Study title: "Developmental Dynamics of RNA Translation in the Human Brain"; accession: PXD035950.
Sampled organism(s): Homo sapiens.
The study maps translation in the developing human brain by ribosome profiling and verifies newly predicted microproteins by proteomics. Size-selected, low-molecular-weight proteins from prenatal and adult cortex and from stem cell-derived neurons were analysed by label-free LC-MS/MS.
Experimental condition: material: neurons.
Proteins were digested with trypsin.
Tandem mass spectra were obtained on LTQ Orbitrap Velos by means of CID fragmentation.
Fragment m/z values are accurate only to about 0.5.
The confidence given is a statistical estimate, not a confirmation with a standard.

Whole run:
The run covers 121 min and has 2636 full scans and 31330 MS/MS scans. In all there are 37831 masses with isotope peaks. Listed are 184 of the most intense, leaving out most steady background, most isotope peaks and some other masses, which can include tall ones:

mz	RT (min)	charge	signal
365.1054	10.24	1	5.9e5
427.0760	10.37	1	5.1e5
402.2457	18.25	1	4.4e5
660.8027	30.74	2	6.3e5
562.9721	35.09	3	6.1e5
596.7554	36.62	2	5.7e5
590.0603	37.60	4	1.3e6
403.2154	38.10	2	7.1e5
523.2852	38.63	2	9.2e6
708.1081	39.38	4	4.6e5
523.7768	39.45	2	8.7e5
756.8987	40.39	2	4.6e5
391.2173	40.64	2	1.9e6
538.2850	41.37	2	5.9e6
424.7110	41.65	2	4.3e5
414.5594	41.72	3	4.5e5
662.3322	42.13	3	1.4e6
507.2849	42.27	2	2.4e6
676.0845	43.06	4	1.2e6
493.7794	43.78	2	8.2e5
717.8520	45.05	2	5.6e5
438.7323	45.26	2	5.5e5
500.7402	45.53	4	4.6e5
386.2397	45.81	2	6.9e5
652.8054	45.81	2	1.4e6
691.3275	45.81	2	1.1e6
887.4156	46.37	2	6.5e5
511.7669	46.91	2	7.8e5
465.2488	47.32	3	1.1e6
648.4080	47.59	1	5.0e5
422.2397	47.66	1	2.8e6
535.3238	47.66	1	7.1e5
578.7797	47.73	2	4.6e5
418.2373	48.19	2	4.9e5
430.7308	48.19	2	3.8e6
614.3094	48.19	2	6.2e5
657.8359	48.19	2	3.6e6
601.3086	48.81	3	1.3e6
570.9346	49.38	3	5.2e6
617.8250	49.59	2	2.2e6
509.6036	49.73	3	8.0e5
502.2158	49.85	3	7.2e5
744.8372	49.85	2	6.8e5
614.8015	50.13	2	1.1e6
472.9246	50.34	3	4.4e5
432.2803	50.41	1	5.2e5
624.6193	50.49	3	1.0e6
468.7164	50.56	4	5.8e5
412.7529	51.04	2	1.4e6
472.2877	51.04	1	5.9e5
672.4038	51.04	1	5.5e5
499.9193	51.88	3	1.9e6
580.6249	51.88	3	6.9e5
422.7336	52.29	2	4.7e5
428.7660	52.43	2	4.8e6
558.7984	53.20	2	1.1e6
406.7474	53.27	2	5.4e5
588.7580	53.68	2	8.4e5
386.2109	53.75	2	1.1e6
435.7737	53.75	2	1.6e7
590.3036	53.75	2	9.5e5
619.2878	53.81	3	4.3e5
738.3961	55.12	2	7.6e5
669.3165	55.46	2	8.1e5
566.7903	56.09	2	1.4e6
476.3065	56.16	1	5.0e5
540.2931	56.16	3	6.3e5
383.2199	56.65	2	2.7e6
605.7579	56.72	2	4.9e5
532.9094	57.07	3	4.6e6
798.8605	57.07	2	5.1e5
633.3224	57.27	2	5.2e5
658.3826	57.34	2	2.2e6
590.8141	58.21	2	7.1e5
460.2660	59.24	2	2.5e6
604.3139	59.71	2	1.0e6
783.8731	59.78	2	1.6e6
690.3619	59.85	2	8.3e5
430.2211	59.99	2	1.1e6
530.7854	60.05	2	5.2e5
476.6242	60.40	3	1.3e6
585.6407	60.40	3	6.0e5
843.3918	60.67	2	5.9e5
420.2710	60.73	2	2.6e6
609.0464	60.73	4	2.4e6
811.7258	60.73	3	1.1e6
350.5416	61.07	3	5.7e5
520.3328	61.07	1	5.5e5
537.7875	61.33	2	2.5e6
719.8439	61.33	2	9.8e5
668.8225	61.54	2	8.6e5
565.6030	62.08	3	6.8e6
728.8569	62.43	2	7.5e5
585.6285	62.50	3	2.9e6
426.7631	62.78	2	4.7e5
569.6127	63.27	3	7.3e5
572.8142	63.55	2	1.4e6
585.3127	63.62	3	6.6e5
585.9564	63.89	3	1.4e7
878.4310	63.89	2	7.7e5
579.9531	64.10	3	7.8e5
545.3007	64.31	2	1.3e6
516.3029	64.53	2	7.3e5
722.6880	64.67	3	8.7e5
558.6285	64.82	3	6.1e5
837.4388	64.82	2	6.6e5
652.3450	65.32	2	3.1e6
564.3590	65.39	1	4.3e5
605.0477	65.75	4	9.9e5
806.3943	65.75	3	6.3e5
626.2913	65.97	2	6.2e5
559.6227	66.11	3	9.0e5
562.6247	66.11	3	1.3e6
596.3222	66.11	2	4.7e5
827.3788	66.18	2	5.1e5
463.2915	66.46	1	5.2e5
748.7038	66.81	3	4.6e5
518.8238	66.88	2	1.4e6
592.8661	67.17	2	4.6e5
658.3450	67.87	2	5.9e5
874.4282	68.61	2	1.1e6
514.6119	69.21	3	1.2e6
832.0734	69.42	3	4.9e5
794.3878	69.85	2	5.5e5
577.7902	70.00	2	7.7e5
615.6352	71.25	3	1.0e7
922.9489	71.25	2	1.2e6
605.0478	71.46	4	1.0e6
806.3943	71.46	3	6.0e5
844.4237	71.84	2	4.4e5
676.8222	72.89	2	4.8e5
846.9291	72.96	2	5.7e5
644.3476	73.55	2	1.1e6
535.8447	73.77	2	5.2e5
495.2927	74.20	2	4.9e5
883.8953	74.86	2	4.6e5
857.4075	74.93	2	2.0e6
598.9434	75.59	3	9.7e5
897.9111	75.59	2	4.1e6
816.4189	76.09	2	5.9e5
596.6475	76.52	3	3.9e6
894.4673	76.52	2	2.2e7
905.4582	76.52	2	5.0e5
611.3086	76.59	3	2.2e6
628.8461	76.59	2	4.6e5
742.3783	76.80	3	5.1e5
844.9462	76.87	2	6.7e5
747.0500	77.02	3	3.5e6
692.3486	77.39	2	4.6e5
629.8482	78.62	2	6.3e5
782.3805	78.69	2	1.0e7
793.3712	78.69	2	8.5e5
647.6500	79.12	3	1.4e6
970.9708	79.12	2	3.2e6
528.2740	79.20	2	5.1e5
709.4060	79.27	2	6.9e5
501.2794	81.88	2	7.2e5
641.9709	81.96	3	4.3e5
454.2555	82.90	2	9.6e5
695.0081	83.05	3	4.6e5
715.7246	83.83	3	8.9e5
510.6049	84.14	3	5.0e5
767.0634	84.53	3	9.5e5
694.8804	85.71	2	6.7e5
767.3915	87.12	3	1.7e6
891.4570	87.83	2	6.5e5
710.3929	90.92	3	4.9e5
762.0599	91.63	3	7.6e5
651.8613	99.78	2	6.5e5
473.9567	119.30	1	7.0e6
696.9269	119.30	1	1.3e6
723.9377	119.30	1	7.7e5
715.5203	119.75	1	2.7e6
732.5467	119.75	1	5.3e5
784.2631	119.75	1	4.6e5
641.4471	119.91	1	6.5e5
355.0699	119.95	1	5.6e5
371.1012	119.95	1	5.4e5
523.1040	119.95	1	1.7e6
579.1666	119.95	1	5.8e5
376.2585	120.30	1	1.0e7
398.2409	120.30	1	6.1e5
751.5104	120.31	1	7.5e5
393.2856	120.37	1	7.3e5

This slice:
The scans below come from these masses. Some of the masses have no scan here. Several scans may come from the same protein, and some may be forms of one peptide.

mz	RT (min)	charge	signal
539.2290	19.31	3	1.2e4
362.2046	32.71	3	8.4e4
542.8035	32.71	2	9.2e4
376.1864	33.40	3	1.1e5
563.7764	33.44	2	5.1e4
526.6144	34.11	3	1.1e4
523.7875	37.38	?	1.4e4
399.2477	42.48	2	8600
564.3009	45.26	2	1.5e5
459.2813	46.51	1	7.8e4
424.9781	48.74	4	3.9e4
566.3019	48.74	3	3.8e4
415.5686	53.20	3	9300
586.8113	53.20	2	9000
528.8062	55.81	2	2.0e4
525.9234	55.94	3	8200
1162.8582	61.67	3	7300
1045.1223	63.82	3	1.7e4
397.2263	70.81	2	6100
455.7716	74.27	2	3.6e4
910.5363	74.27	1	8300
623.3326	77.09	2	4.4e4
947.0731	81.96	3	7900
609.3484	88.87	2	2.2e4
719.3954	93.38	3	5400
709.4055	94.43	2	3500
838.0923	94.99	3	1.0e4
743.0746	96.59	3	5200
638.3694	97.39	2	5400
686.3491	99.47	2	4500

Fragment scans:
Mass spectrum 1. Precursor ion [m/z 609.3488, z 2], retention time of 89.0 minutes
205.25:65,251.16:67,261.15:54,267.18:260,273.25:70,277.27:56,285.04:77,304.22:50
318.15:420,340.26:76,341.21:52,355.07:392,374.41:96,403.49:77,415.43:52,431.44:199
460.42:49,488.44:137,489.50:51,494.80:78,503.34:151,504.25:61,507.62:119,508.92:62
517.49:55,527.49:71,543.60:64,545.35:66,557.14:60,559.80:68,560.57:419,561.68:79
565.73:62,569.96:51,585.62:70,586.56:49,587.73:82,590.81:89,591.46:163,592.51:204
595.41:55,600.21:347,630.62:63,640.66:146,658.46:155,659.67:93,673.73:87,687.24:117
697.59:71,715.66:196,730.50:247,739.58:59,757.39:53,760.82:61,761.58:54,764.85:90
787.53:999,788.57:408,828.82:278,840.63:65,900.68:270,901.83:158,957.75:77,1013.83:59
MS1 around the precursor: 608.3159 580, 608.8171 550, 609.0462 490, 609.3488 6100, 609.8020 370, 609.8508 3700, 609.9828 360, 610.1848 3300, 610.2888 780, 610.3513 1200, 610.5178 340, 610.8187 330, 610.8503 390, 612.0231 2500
Annotation: 261.15 y2 +NK | 374.41 y3 +L | 503.34 y4 +E | 560.57 y5 +G | 673.73 y6 +I | 730.50 y7 +G | 787.53 y8 +G | 900.68 y9 +L | 1013.83 y10 +L | 507.62 y10++ | 205.25 b2 +GF | 318.15 b3 +L | 431.44 b4 +L | 488.44 b5 +G | 545.35 b6 +G | 658.46 b7 +I | 715.66 b8 +G | 957.75 b10 +EL | 527.49 b6-H2O | 640.66 b7-H2O | 697.59 b8-H2O | 403.49 a4 | 460.42 a5 | 517.49 a6 | 600.21 parent-H2O++ | 489.50 b5 M+1 | 504.25 y4 M+1 | 561.68 y5 M+1 | 788.57 y8 M+1 | 901.83 y9 M+1
Best hit: GFLLGGIGELNK, secure, 99%

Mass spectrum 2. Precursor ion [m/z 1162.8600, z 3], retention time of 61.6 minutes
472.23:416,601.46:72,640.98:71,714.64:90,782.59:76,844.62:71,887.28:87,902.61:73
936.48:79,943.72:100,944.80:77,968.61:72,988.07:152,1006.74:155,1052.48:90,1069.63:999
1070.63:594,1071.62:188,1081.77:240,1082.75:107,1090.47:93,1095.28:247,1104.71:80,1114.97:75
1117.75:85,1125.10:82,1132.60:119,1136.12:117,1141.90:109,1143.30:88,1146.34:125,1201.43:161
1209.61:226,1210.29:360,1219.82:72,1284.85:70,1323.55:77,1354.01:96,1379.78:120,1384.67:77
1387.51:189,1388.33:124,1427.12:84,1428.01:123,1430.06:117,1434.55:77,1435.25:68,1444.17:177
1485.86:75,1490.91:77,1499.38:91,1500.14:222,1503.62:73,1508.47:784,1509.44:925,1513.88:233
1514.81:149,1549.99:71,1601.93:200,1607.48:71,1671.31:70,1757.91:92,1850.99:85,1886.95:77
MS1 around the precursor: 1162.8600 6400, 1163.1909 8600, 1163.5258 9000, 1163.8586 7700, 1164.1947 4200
Annotation: 472.23 y4 | 601.46 y5 +E | 714.64 y6 +L | 1069.63 y9 +PEE | 1428.01 y12 +EQT | 1601.93 y13 +C[+71.0371] | 782.59 b8 | 968.61 b10 +EG | 1081.77 b11 +I | 1384.67 b14 +TTT | 1513.88 b15 +E | 943.72 b19++ | 1095.28 b21++ +C[+71.0371]E | 1209.61 b23++ +QT | 1387.51 b26++ +PEE | 1508.47 b28++ +LE | 1499.38 b28-H2O++ | 1485.86 a15 | 1070.63 y9 M+1 | 1082.75 b11 M+1 | 1514.81 b15 M+1
Best hit: KGPAESPDEGITTTEGEGEC[+71.0371]EQTPEELEPVEK, probable, 90%

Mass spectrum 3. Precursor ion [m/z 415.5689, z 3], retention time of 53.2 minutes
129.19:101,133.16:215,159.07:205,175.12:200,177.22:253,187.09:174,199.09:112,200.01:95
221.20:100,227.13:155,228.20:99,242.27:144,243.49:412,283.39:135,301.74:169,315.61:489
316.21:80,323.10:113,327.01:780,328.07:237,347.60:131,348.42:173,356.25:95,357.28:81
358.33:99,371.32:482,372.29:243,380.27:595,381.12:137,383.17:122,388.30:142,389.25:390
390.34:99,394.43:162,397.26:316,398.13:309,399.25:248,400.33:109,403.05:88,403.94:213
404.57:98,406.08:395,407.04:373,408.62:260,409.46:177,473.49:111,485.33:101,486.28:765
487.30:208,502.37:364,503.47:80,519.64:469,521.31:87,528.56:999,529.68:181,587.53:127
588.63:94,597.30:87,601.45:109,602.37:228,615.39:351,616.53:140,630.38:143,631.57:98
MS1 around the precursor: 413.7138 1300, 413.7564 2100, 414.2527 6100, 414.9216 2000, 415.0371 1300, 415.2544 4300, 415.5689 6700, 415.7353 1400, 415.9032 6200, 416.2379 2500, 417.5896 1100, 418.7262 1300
Annotation: 486.28 y4 | 615.39 y5 +E | 242.27 b2 +KL | 630.38 b5 +M[+15.9949]LQ | 315.61 b5++ | 380.27 b6++ +E | 389.25 y3 or b3 | 485.33 b8++ or b4-NH3 | 502.37 b4 or y8++ | 487.30 y4 M+1 | 616.53 y5 M+1
Best hit: KLM[+15.9949]LQEPLEK, secure, 99%

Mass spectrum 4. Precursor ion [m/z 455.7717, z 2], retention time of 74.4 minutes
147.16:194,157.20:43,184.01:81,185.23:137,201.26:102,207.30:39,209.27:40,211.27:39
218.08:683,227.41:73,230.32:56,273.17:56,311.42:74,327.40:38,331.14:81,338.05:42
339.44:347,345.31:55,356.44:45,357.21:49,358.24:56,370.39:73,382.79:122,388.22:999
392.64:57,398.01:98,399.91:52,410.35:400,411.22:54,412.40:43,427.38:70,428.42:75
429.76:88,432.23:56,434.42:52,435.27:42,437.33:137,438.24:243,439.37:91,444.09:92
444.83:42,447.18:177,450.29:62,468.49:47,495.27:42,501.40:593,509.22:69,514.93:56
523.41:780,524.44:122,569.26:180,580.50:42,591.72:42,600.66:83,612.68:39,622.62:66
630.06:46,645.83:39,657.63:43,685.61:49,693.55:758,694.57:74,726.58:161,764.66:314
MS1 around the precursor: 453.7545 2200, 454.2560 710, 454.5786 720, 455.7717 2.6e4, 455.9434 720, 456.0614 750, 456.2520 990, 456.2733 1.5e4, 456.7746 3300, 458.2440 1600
Annotation: 147.16 y1 +K | 218.08 y2 +A | 331.14 y3 +L | 432.23 y4 +T | 600.66 y6 +PA | 657.63 y7 +G | 157.20 b2 +GV | 311.42 b4 +PG | 580.50 b7 +PAT | 693.55 b8 +L | 764.66 b9 +A | 201.26 y2-NH3 | 447.18 parent-H2O++ | 694.57 b8 M+1
Best hit: GVPGPATLAK, secure, 99%

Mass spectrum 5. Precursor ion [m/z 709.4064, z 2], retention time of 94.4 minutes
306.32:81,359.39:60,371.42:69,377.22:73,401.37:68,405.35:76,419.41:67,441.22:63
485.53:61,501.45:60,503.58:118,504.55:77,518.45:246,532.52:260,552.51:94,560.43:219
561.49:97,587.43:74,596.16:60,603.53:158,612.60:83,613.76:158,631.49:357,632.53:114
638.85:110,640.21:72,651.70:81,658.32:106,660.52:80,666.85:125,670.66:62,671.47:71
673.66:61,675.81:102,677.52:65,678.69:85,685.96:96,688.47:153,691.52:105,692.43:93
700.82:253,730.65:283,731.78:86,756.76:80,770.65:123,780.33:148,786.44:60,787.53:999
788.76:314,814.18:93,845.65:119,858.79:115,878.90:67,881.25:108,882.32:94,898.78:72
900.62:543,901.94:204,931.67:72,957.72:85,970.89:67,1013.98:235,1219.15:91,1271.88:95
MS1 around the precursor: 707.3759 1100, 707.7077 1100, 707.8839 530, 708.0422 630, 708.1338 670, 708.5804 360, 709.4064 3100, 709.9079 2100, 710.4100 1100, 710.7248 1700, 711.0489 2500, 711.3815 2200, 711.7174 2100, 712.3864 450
Compared with scan 1, the neutral mass is about 200.12 Da heavier. Shared peaks include scan 1's y5, y6, y7, y8 and y9. Moved by the same mass: that scan's b2 to 405.35 (b4 here), b3 to 518.45 (b5 here), b4 to 631.49 (b6 here), b5 to 688.47 (b7 here).
Annotation: 560.43 y5 | 673.66 y6 +I | 730.65 y7 +G | 787.53 y8 +G | 900.62 y9 +L | 405.35 b4 | 518.45 b5 +L | 631.49 b6 +L | 688.47 b7 +G | 1271.88 b13 | 485.53 y4-H2O | 670.66 b7-H2O | 671.47 b7-NH3 | 377.22 a4 | 603.53 a6 | 700.82 parent-H2O++ | 561.49 y5 M+1 | 632.53 b6 M+1 | 731.78 y7 M+1
Best hit: VTGFLLGGIGELNK, secure, 99%

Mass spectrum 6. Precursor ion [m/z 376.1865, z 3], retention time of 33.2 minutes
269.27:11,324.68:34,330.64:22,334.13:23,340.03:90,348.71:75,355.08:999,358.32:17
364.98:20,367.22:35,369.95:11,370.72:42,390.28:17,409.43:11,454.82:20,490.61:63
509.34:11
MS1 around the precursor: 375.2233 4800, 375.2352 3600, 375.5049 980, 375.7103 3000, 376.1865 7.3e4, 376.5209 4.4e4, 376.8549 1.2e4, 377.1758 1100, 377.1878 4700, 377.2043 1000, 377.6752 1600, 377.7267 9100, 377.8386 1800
Annotation: 454.82 y7++
Best hit: M[+15.9949]AEIEKFDK, probable, 90%

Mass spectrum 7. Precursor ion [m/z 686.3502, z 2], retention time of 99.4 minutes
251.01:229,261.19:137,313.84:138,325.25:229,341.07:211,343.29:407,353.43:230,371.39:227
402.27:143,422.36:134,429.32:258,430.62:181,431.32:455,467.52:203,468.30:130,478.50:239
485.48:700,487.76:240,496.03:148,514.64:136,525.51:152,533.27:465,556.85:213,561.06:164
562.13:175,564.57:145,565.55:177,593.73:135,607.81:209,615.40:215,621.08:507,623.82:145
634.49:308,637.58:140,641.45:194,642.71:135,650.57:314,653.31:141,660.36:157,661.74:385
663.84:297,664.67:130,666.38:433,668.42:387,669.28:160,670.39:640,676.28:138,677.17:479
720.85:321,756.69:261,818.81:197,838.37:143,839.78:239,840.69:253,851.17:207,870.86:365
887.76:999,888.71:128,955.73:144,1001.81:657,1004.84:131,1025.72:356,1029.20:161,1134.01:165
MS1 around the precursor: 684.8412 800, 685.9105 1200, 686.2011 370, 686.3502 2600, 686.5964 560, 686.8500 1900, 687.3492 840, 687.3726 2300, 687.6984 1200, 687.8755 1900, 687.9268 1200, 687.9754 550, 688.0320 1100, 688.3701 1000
Annotation: 533.27 y4 | 661.74 y5 +Q | 887.76 y7 +PE | 1001.81 y8 +N | 371.39 b4 | 485.48 b5 +N | 839.78 b8 +PEQ | 1025.72 b9 +W | 353.43 b4-H2O | 467.52 b5-H2O | 564.57 b6-H2O | 565.55 b6-NH3 | 677.17 parent-H2O++ | 888.71 y7 M+1
Best hit: GISLNPEQWSQL, outside chance, 30%; another sequence or form, favoured, 70%

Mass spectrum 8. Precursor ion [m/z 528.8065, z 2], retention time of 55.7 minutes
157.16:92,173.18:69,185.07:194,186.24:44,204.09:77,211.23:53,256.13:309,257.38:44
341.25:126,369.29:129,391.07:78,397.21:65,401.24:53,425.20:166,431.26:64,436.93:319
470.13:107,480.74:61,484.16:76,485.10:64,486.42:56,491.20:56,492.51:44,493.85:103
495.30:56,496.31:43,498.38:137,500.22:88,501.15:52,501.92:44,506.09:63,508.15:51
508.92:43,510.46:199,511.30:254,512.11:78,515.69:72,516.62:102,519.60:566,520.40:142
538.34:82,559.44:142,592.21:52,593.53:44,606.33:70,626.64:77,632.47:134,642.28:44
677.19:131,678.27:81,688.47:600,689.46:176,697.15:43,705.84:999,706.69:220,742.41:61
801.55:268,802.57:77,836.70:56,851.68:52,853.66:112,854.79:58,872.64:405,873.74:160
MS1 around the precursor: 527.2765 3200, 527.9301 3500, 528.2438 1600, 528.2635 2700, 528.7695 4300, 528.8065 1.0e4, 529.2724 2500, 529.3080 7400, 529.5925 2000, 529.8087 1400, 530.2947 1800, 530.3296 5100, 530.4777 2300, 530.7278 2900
Annotation: 204.09 y2 +GK | 431.26 y4 +NL | 559.44 y5 +Q | 688.47 y6 +E | 801.55 y7 +I | 872.64 y8 +A | 436.93 y8++ | 185.07 b2 +AL | 256.13 b3 +A | 369.29 b4 +I | 498.38 b5 +E | 626.64 b6 +Q | 853.66 b8 +NL | 157.16 a2 | 341.25 a4 | 519.60 parent-H2O++ | 689.46 y6 M+1 | 802.57 y7 M+1 | 854.79 b8 M+1 | 873.74 y8 M+1
Best hit: ALAIEQNLGK, secure, 99%

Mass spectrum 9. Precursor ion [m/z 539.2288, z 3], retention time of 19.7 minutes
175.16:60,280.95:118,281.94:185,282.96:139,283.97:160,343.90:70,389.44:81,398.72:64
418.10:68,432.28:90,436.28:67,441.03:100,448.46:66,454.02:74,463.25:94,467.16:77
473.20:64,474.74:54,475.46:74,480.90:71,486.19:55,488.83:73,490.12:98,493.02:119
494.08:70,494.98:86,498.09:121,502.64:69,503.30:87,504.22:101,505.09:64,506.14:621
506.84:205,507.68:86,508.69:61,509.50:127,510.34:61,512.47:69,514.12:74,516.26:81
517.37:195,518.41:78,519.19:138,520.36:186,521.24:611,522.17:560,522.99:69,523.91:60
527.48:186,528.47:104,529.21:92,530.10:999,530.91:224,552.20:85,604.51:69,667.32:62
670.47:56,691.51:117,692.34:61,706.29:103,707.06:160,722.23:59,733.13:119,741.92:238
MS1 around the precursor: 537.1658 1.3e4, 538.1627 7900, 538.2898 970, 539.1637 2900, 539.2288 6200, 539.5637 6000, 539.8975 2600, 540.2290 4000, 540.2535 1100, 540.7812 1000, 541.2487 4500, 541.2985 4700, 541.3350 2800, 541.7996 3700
Annotation: 691.51 y7 | 475.46 y9++ +EE | 552.20 b5 | 667.32 b6 +D | 463.25 b8++ +EE | 506.84 b9++ +S | 706.29 b13++ | 741.92 b14++ +A | 516.26 y5-NH3 | 692.34 y7 M+1
Best hit: HSPTEDEESAKAEAD, uncertain, 50%; another sequence or form, uncertain, 50%

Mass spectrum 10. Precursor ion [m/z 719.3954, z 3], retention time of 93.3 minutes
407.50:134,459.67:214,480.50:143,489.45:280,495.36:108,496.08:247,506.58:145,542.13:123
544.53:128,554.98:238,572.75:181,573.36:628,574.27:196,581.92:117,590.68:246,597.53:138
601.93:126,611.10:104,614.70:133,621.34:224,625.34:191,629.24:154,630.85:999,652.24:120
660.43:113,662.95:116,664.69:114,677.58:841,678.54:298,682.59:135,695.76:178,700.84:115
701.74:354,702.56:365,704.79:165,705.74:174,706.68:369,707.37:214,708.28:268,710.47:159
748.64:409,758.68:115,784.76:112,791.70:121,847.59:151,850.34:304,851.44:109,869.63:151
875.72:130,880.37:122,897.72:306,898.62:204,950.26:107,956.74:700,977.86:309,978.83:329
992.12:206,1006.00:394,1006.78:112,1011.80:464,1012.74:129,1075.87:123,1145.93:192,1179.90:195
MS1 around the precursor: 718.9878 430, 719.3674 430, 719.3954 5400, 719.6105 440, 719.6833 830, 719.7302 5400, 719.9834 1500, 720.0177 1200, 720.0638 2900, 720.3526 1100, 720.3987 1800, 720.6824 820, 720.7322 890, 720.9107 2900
Annotation: 407.50 y3 +FLK | 677.58 y6 +GNV | 748.64 y7 +A | 977.86 y9 +QT | 1145.93 y11 +PA | 573.36 y11++ | 897.72 b9 | 1011.80 b10 +N | 554.98 b11++ +P | 1179.90 b12 +A | 590.68 b12++ | 875.72 b18++ | 1006.00 b20++ +FL | 489.45 y4-NH3 or y9++ | 506.58 y4 or b10++ | 678.54 y6 M+1 | 898.62 b9 M+1 | 1012.74 b10 M+1
Best hit: IITNDGIGINPAQTAGNVFLK, probable, 90%

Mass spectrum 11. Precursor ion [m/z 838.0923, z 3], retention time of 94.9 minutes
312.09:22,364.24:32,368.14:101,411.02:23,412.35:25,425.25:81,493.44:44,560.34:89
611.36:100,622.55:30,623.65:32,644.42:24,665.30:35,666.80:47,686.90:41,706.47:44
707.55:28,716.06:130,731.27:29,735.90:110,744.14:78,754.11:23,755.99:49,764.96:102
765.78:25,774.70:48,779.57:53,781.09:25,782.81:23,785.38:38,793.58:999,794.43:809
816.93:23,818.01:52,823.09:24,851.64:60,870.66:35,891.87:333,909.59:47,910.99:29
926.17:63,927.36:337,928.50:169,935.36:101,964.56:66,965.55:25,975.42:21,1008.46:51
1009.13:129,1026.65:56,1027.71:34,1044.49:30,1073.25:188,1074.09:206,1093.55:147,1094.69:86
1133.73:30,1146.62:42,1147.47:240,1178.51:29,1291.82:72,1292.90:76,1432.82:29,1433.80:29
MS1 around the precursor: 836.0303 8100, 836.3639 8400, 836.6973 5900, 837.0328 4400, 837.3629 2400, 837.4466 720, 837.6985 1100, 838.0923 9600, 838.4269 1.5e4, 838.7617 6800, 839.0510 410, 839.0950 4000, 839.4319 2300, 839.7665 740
Annotation: 368.14 y3 +FSD | 644.42 y5 +FE | 731.27 y6 +S | 927.36 y8 +PV | 1026.65 y9 +V | 1044.49 y19++ | 312.09 b3 +SSH | 425.25 b4 +L | 964.56 b9 | 1093.55 b10 +E | 611.36 b11++ +K | 744.14 b14++ +PPA | 793.58 b15++ +V | 891.87 b17++ +PV | 935.36 b18++ +S | 1073.25 b20++ +FE | 716.06 b20+++ | 1146.62 b21++ +F | 764.96 b21+++ | 928.50 y8 M+1 | 965.55 b9 M+1 | 1027.71 y9 M+1 | 1094.69 b10 M+1
Best hit: SSHLPTEVIEKPPAVPVSFEFSD, secure, 99%

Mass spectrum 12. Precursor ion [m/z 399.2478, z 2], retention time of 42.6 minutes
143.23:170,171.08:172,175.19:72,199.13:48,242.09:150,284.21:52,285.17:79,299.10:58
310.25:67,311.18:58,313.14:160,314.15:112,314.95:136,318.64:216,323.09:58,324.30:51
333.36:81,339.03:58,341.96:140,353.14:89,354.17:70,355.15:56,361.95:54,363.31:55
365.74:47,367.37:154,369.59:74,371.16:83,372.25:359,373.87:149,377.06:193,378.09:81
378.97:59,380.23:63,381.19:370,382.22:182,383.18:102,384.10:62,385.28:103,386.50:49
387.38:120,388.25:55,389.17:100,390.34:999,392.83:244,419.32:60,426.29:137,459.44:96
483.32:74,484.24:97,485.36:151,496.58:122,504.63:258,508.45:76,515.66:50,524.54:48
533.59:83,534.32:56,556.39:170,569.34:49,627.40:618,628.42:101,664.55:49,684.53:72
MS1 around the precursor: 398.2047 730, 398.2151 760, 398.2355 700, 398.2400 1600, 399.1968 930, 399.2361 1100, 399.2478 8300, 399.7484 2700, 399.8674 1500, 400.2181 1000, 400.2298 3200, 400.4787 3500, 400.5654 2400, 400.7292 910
Annotation: 372.25 y4 | 485.36 y5 +I | 556.39 y6 +A | 627.40 y7 +A | 171.08 b2 +GI | 242.09 b3 +A | 313.14 b4 +A | 426.29 b5 +I | 483.32 b6 +G | 285.17 a4 | 390.34 parent-H2O++ | 628.42 y7 M+1
Best hit: GIAAIGPAK, secure, 99%

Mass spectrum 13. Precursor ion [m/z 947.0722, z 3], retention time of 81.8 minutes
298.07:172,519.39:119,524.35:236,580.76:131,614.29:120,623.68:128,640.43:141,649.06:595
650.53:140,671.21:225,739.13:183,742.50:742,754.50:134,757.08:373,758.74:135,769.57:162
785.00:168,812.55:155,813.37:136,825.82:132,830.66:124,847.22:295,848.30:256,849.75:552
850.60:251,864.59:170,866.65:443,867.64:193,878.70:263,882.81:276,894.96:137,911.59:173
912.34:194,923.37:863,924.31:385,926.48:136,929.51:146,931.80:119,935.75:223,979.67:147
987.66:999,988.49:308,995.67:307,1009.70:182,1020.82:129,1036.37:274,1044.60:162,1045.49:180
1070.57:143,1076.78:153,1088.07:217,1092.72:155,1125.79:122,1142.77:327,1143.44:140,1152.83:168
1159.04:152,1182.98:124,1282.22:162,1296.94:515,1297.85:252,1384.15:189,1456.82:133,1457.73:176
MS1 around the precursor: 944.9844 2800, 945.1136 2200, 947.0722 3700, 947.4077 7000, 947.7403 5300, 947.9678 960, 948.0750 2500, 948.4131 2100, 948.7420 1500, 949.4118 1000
Annotation: 524.35 y4 | 742.50 y6 +AM[+15.9949] | 1070.57 y9 +QSL | 1296.94 y11 +PE | 649.06 y11++ | 757.08 y13++ +ES | 849.75 y15++ +GQ | 923.37 y16++ +F | 987.66 y17++ +E | 519.39 b5 | 866.65 b8 +M[+15.9949]SI | 995.67 b9 +E | 1142.77 b10 +F | 1456.82 b13 +GQE | 867.64 b8 M+1 | 1297.85 y11 M+1
Best hit: SEQSSM[+15.9949]SIEFGQESPEQSLAM[+15.9949]DFSR, probable, 90%

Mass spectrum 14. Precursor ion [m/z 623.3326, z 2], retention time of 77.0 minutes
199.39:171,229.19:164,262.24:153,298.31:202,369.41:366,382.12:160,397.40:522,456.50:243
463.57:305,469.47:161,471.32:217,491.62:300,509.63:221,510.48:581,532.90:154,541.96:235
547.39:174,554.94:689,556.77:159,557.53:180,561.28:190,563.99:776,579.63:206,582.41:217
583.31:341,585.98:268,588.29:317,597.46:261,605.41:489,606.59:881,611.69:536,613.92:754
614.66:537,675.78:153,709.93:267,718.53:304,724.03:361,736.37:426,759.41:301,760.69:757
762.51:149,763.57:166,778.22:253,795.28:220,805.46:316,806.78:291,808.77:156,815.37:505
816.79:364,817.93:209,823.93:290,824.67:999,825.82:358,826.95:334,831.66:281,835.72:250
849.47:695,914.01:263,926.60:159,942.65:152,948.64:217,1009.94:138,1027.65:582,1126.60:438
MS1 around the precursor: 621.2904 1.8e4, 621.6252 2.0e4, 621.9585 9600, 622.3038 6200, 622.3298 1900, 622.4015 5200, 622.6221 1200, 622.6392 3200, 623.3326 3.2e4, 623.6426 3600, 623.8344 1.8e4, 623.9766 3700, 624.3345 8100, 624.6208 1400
Annotation: 736.37 y7 | 849.47 y8 +I | 948.64 y9 +V | 298.31 b3 +LIA | 397.40 b4 +V | 510.48 b5 +I | 926.60 b9 | 1027.65 b10 +T | 1126.60 b11 +V | 369.41 a4 | 614.66 parent-H2O++
Best hit: LIAVIGDEDTVT, secure, 99%

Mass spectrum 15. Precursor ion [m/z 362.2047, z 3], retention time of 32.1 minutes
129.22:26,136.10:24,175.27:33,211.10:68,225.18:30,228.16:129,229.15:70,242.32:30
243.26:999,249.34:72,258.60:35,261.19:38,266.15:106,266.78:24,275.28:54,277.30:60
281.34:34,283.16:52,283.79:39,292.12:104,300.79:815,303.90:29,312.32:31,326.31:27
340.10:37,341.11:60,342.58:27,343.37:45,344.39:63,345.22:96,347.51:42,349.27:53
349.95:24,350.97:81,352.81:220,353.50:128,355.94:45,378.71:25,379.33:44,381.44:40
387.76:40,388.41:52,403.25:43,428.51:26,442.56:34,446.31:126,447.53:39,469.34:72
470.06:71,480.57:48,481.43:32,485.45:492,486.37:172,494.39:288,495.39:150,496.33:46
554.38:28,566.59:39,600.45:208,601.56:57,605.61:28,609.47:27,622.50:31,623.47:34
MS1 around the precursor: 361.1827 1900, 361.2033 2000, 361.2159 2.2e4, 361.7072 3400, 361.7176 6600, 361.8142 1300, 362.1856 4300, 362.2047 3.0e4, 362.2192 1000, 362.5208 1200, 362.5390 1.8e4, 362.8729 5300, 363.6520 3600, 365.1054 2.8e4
Annotation: 275.28 y2 +QK | 388.41 y3 +I | 485.45 y4 +P | 300.79 y5++ or b5++ | 600.45 y5 or b5 | 486.37 y4 M+1
Best hit: NKELDPIQK, probable, 90%

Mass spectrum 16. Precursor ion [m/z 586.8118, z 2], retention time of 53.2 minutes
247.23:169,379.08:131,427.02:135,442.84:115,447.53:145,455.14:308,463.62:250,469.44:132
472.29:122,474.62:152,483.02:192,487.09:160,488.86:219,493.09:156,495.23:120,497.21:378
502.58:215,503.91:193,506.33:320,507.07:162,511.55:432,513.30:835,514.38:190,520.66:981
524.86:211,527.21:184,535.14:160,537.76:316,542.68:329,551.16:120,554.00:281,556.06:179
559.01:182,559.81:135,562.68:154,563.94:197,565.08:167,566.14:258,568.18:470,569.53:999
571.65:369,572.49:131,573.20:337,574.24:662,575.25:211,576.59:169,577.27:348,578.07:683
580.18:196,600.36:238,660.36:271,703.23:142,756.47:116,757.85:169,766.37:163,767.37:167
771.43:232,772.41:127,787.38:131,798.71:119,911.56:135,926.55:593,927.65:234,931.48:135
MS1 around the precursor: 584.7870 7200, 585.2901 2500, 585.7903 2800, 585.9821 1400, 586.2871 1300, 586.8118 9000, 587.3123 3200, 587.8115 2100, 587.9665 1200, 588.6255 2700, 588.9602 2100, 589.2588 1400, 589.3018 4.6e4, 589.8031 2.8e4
Annotation: 247.23 y2 +ID | 573.20 y5 +PTQ | 660.36 y6 +S | 931.48 y9 +GDV | 513.30 b5 | 600.36 b6 +S | 926.55 b9 +PTQ | 495.23 b5-H2O | 578.07 parent-H2O++ | 514.38 b5 M+1 | 927.65 b9 M+1
Best hit: KLGDVSPTQID, secure, 99%

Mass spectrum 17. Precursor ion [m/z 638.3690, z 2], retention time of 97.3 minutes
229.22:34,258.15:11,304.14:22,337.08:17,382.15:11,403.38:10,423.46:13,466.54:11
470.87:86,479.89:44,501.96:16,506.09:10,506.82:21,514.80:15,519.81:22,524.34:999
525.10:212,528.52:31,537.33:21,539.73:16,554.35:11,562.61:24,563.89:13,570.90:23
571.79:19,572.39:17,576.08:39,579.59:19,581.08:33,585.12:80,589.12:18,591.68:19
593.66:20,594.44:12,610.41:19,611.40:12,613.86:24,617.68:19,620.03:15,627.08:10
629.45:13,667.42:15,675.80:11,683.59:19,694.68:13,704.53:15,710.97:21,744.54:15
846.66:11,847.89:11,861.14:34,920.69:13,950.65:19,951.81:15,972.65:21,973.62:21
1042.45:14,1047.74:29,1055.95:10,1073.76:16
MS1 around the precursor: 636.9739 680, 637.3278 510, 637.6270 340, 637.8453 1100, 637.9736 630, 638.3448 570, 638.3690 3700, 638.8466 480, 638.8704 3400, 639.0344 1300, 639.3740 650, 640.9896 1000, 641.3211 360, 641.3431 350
Annotation: 304.14 y3 +TLA | 1047.74 y10 | 524.34 y10++ | 581.08 y11++ +L | 229.22 b2 +DL | 972.65 b9
Best hit: DLPPSVHLLTLA, secure, 99%

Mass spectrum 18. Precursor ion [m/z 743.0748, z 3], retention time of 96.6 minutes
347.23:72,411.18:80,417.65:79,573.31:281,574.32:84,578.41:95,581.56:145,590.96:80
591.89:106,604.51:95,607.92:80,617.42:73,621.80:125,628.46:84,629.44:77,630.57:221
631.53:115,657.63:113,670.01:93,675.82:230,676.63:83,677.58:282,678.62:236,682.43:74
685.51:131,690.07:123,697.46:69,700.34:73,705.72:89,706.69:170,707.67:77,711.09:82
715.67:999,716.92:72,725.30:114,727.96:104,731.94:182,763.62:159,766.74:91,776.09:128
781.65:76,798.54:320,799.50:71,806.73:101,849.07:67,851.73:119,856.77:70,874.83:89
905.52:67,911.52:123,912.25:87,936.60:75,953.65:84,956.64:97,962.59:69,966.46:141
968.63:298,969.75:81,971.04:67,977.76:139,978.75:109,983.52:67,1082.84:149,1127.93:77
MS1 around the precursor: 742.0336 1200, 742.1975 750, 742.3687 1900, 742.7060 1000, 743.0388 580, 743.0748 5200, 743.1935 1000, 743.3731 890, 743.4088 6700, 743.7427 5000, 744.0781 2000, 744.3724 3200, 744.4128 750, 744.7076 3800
Against scan 10, this peptide measures about 71.04 Da heavier. Shared peaks include that scan's y6 and y9. Moved by the same mass: scan 10's b9 to 968.63 (b10 here), b10 to 1082.84 (b11 here).
Annotation: 677.58 y6 | 977.76 y9 +QTA | 630.57 y12++ +NPA | 715.67 y14++ +GI | 628.46 b6 | 685.51 b7 +G | 798.54 b8 +I | 968.63 b10 +GI | 1082.84 b11 +N | 690.07 b14++ +PAQ | 776.09 b16++ +TA | 849.07 y17-H2O++ | 781.65 b8-NH3 | 581.56 b12-H2O++ | 799.50 b8 M+1 | 969.75 b10 M+1 | 978.75 y9 M+1
Best hit: AIITNDGIGINPAQTAGNVFLK, probable, 85%; another sequence or form, outside chance, 15%

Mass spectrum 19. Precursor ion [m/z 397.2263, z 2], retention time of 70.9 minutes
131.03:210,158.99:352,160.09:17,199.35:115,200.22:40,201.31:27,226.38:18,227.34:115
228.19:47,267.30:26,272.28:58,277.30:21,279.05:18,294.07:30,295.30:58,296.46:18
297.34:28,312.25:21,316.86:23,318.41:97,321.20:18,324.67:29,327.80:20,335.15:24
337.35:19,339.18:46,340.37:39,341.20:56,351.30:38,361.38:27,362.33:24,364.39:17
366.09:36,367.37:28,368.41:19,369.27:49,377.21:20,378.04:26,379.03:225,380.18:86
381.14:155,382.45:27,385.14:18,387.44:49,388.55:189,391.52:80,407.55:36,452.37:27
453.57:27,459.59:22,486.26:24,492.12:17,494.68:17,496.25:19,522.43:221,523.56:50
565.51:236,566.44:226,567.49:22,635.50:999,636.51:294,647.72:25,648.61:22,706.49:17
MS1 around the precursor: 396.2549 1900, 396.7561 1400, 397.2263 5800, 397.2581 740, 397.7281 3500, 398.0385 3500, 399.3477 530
Annotation: 522.43 y4 | 635.50 y5 +L | 318.41 y5++ | 158.99 b2 +SA | 272.28 b3 +L | 387.44 b4 +D | 369.27 b4-H2O | 388.55 parent-H2O++ | 523.56 y4 M+1 | 636.51 y5 M+1
Best hit: SALDFLK, probable, 95%

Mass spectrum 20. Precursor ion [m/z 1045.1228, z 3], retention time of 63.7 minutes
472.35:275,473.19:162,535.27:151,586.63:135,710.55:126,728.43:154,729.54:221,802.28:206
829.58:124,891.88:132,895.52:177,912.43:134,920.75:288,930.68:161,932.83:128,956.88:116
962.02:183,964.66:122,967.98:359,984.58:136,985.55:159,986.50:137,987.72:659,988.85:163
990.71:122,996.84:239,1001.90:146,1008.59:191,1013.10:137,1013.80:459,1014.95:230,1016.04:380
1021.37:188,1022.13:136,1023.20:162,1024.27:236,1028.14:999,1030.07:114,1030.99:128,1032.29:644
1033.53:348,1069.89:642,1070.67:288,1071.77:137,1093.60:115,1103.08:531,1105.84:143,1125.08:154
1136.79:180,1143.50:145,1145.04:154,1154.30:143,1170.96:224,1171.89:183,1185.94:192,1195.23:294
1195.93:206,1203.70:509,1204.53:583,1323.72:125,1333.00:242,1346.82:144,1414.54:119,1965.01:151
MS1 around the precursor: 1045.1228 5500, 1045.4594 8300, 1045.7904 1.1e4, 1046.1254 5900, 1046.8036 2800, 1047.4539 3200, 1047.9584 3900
Relative to scan 2, the neutral mass is about 353.21 Da lighter. Shared peaks include that scan's y4 and y9. Shifted by that mass: that scan's b11 to 728.43 (b7 here).
Annotation: 472.35 y4 | 1069.89 y9 | 1170.96 y10 +T | 987.72 y17++ | 1203.70 y21++ | 728.43 b7 | 829.58 b8 +T | 930.68 b9 +T | 1346.82 b13 | 710.55 b7-H2O | 1013.80 b10-H2O | 1024.27 b19-H2O++ | 1014.95 b10-H2O M+1 | 1171.89 y10 M+1
Best hit: ESPDEGITTTEGEGEC[+71.0371]EQTPEELEPVEK, probable, 90%

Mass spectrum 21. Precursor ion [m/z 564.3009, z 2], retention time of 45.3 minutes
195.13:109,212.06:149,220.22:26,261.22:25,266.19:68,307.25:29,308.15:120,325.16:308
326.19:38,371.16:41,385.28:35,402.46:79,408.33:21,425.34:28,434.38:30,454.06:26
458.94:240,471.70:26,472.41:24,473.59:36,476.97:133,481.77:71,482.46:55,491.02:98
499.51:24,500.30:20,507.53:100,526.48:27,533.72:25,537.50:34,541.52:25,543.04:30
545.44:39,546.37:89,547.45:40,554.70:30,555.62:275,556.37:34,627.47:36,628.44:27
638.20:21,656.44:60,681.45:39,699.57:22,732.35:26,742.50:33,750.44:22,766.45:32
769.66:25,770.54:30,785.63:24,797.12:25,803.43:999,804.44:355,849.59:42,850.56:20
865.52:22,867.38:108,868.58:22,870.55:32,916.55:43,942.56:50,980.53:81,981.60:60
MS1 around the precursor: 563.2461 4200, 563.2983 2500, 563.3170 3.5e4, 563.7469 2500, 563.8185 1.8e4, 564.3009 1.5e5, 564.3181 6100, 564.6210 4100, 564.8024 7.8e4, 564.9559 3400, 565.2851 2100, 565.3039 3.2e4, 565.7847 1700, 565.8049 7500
Annotation: 261.22 y2 +IE | 803.43 y7 | 916.55 y8 +L | 458.94 y8++ | 507.53 y9++ +P | 212.06 b2 +NP | 325.16 b3 +L | 766.45 b7 | 867.38 b8 +T | 980.53 b9 +I | 195.13 b2-NH3 | 308.15 b3-NH3 | 491.02 b9++ or y4 | 804.44 y7 M+1 | 981.60 b9 M+1
Best hit: NPLPSKETIE, secure, 99%

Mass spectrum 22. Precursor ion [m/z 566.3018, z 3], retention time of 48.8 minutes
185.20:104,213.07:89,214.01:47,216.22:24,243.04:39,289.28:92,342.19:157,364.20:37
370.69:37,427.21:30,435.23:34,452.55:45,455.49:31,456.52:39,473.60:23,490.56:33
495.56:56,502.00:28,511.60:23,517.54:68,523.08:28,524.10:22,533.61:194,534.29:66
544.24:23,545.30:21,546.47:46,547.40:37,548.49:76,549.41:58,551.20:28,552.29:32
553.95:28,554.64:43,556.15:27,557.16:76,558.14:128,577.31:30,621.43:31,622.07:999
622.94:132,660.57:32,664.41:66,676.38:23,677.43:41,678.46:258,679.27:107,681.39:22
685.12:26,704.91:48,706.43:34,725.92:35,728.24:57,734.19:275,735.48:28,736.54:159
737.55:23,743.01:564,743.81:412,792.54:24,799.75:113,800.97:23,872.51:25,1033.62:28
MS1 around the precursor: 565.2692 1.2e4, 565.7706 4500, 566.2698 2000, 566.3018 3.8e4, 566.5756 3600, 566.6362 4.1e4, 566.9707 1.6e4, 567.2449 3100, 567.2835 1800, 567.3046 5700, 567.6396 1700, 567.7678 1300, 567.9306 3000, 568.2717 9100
Annotation: 289.28 y3 +AAK | 664.41 y6 +PYD | 622.07 y11++ | 678.46 y12++ +I | 743.01 y13++ +E | 799.75 y14++ +L | 533.61 y14+++ | 213.07 b2 +VL | 342.19 b3 +E | 552.29 b5 +IP | 1033.62 b9 | 704.91 b12++ +PYD | 734.19 y13-H2O++ | 621.43 b6-H2O | 185.20 a2
Best hit: VLEIPSKEHPYDAAK, secure, 99%

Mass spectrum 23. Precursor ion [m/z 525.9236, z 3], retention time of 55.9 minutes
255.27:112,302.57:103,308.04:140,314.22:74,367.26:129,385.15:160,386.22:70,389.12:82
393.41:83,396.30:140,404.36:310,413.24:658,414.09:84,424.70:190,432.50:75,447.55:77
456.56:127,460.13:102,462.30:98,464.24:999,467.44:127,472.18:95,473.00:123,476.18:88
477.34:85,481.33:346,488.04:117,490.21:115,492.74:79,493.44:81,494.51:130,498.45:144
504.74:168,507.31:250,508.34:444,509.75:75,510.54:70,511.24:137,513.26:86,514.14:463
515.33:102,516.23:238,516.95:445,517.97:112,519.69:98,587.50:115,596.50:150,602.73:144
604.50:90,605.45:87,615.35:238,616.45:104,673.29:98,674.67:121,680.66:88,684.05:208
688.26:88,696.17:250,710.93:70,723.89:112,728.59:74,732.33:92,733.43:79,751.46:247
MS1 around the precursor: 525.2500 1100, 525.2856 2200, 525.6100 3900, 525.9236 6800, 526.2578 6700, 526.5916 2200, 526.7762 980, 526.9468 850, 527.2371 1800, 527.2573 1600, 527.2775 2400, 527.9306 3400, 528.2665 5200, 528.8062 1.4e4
Annotation: 314.22 y3 +SAH | 385.15 y4 +A | 514.14 y5 +E | 615.35 y6 +T | 728.59 y7 +L | 413.24 y8++ +P | 492.74 y10++ +SA | 751.46 b7 | 424.70 b8++ +P | 481.33 b9++ +L | 596.50 b11++ +TE | 710.93 b14++ +ASA | 515.33 y5 M+1 | 616.45 y6 M+1
Best hit: APHWTSAPLTEASAH, secure, 99%

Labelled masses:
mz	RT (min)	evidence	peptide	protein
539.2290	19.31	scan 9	HSPTEDEESAKAEAD (uncertain)	MAP1B, if the peptide is right
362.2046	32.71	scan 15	NKELDPIQK	ATP5PF
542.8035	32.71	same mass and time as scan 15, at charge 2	NKELDPIQK	ATP5PF
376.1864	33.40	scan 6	M[+15.9949]AEIEKFDK	TMSB4X (or a close relative)
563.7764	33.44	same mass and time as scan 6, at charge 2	M[+15.9949]AEIEKFDK	TMSB4X (or a close relative)
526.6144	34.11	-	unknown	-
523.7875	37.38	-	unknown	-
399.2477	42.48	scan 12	GIAAIGPAK	MAP1B
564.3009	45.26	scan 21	NPLPSKETIE	TMSB4X
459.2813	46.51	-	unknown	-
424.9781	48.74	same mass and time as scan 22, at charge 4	VLEIPSKEHPYDAAK	ATP6V1F
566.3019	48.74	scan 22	VLEIPSKEHPYDAAK	ATP6V1F
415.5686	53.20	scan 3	KLM[+15.9949]LQEPLEK	COX19
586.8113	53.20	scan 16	KLGDVSPTQID	MAP1B
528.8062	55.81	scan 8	ALAIEQNLGK	MAP1B
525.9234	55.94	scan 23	APHWTSAPLTEASAH	MAP2
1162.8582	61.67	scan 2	KGPAESPDEGITTTEGEGEC[+71.0371]EQTPEELEPVEK	MAP1B
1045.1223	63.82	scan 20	ESPDEGITTTEGEGEC[+71.0371]EQTPEELEPVEK	MAP1B
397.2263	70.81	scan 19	SALDFLK	MYCBP (or a close relative)
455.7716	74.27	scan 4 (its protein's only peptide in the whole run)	GVPGPATLAK	FLYWCH2 (rests on one peptide)
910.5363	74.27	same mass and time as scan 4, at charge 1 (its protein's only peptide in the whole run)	GVPGPATLAK	FLYWCH2 (rests on one peptide)
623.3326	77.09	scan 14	LIAVIGDEDTVT	ATP6V1F
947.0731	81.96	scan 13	SEQSSM[+15.9949]SIEFGQESPEQSLAM[+15.9949]DFSR	MAP1B
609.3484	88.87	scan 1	GFLLGGIGELNK	ATP6V1F
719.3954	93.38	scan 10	IITNDGIGINPAQTAGNVFLK	UFM1
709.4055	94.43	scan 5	VTGFLLGGIGELNK	ATP6V1F
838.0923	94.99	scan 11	SSHLPTEVIEKPPAVPVSFEFSD	MAP1B
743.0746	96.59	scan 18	AIITNDGIGINPAQTAGNVFLK	UFM1
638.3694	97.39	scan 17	DLPPSVHLLTLA	MAN2B1
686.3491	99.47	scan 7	GISLNPEQWSQL (only a guess)	SUB1, if the peptide is right

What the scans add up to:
- Scans 1, 5, 14 and 22: 4 peptides of V-type proton ATPase subunit F (ATP6V1F, Q16864). These scans cover residues 7-30 and 88-102 of its 119 residues.
- Scans 2, 8, 11, 12, 13, 16 and 20: 7 peptides of Microtubule-associated protein 1B (MAP1B, P46821). These scans cover residues 813-821, 886-917, 1345-1367, 1496-1506, 1640-1664 and 2224-2233 of its 2468 residues. Scan 9 may belong here too.
- Scans 6 and 21: 2 peptides of Thymosin beta-4 (TMSB4X, P62328). These scans cover residues 7-15 and 27-36 of its 44 residues. 1 of the peptides could also come from a close relative.
- Scans 10 and 18: 2 peptides of Ubiquitin-fold modifier 1 (UFM1, P61960). These scans cover residues 48-69 of its 85 residues.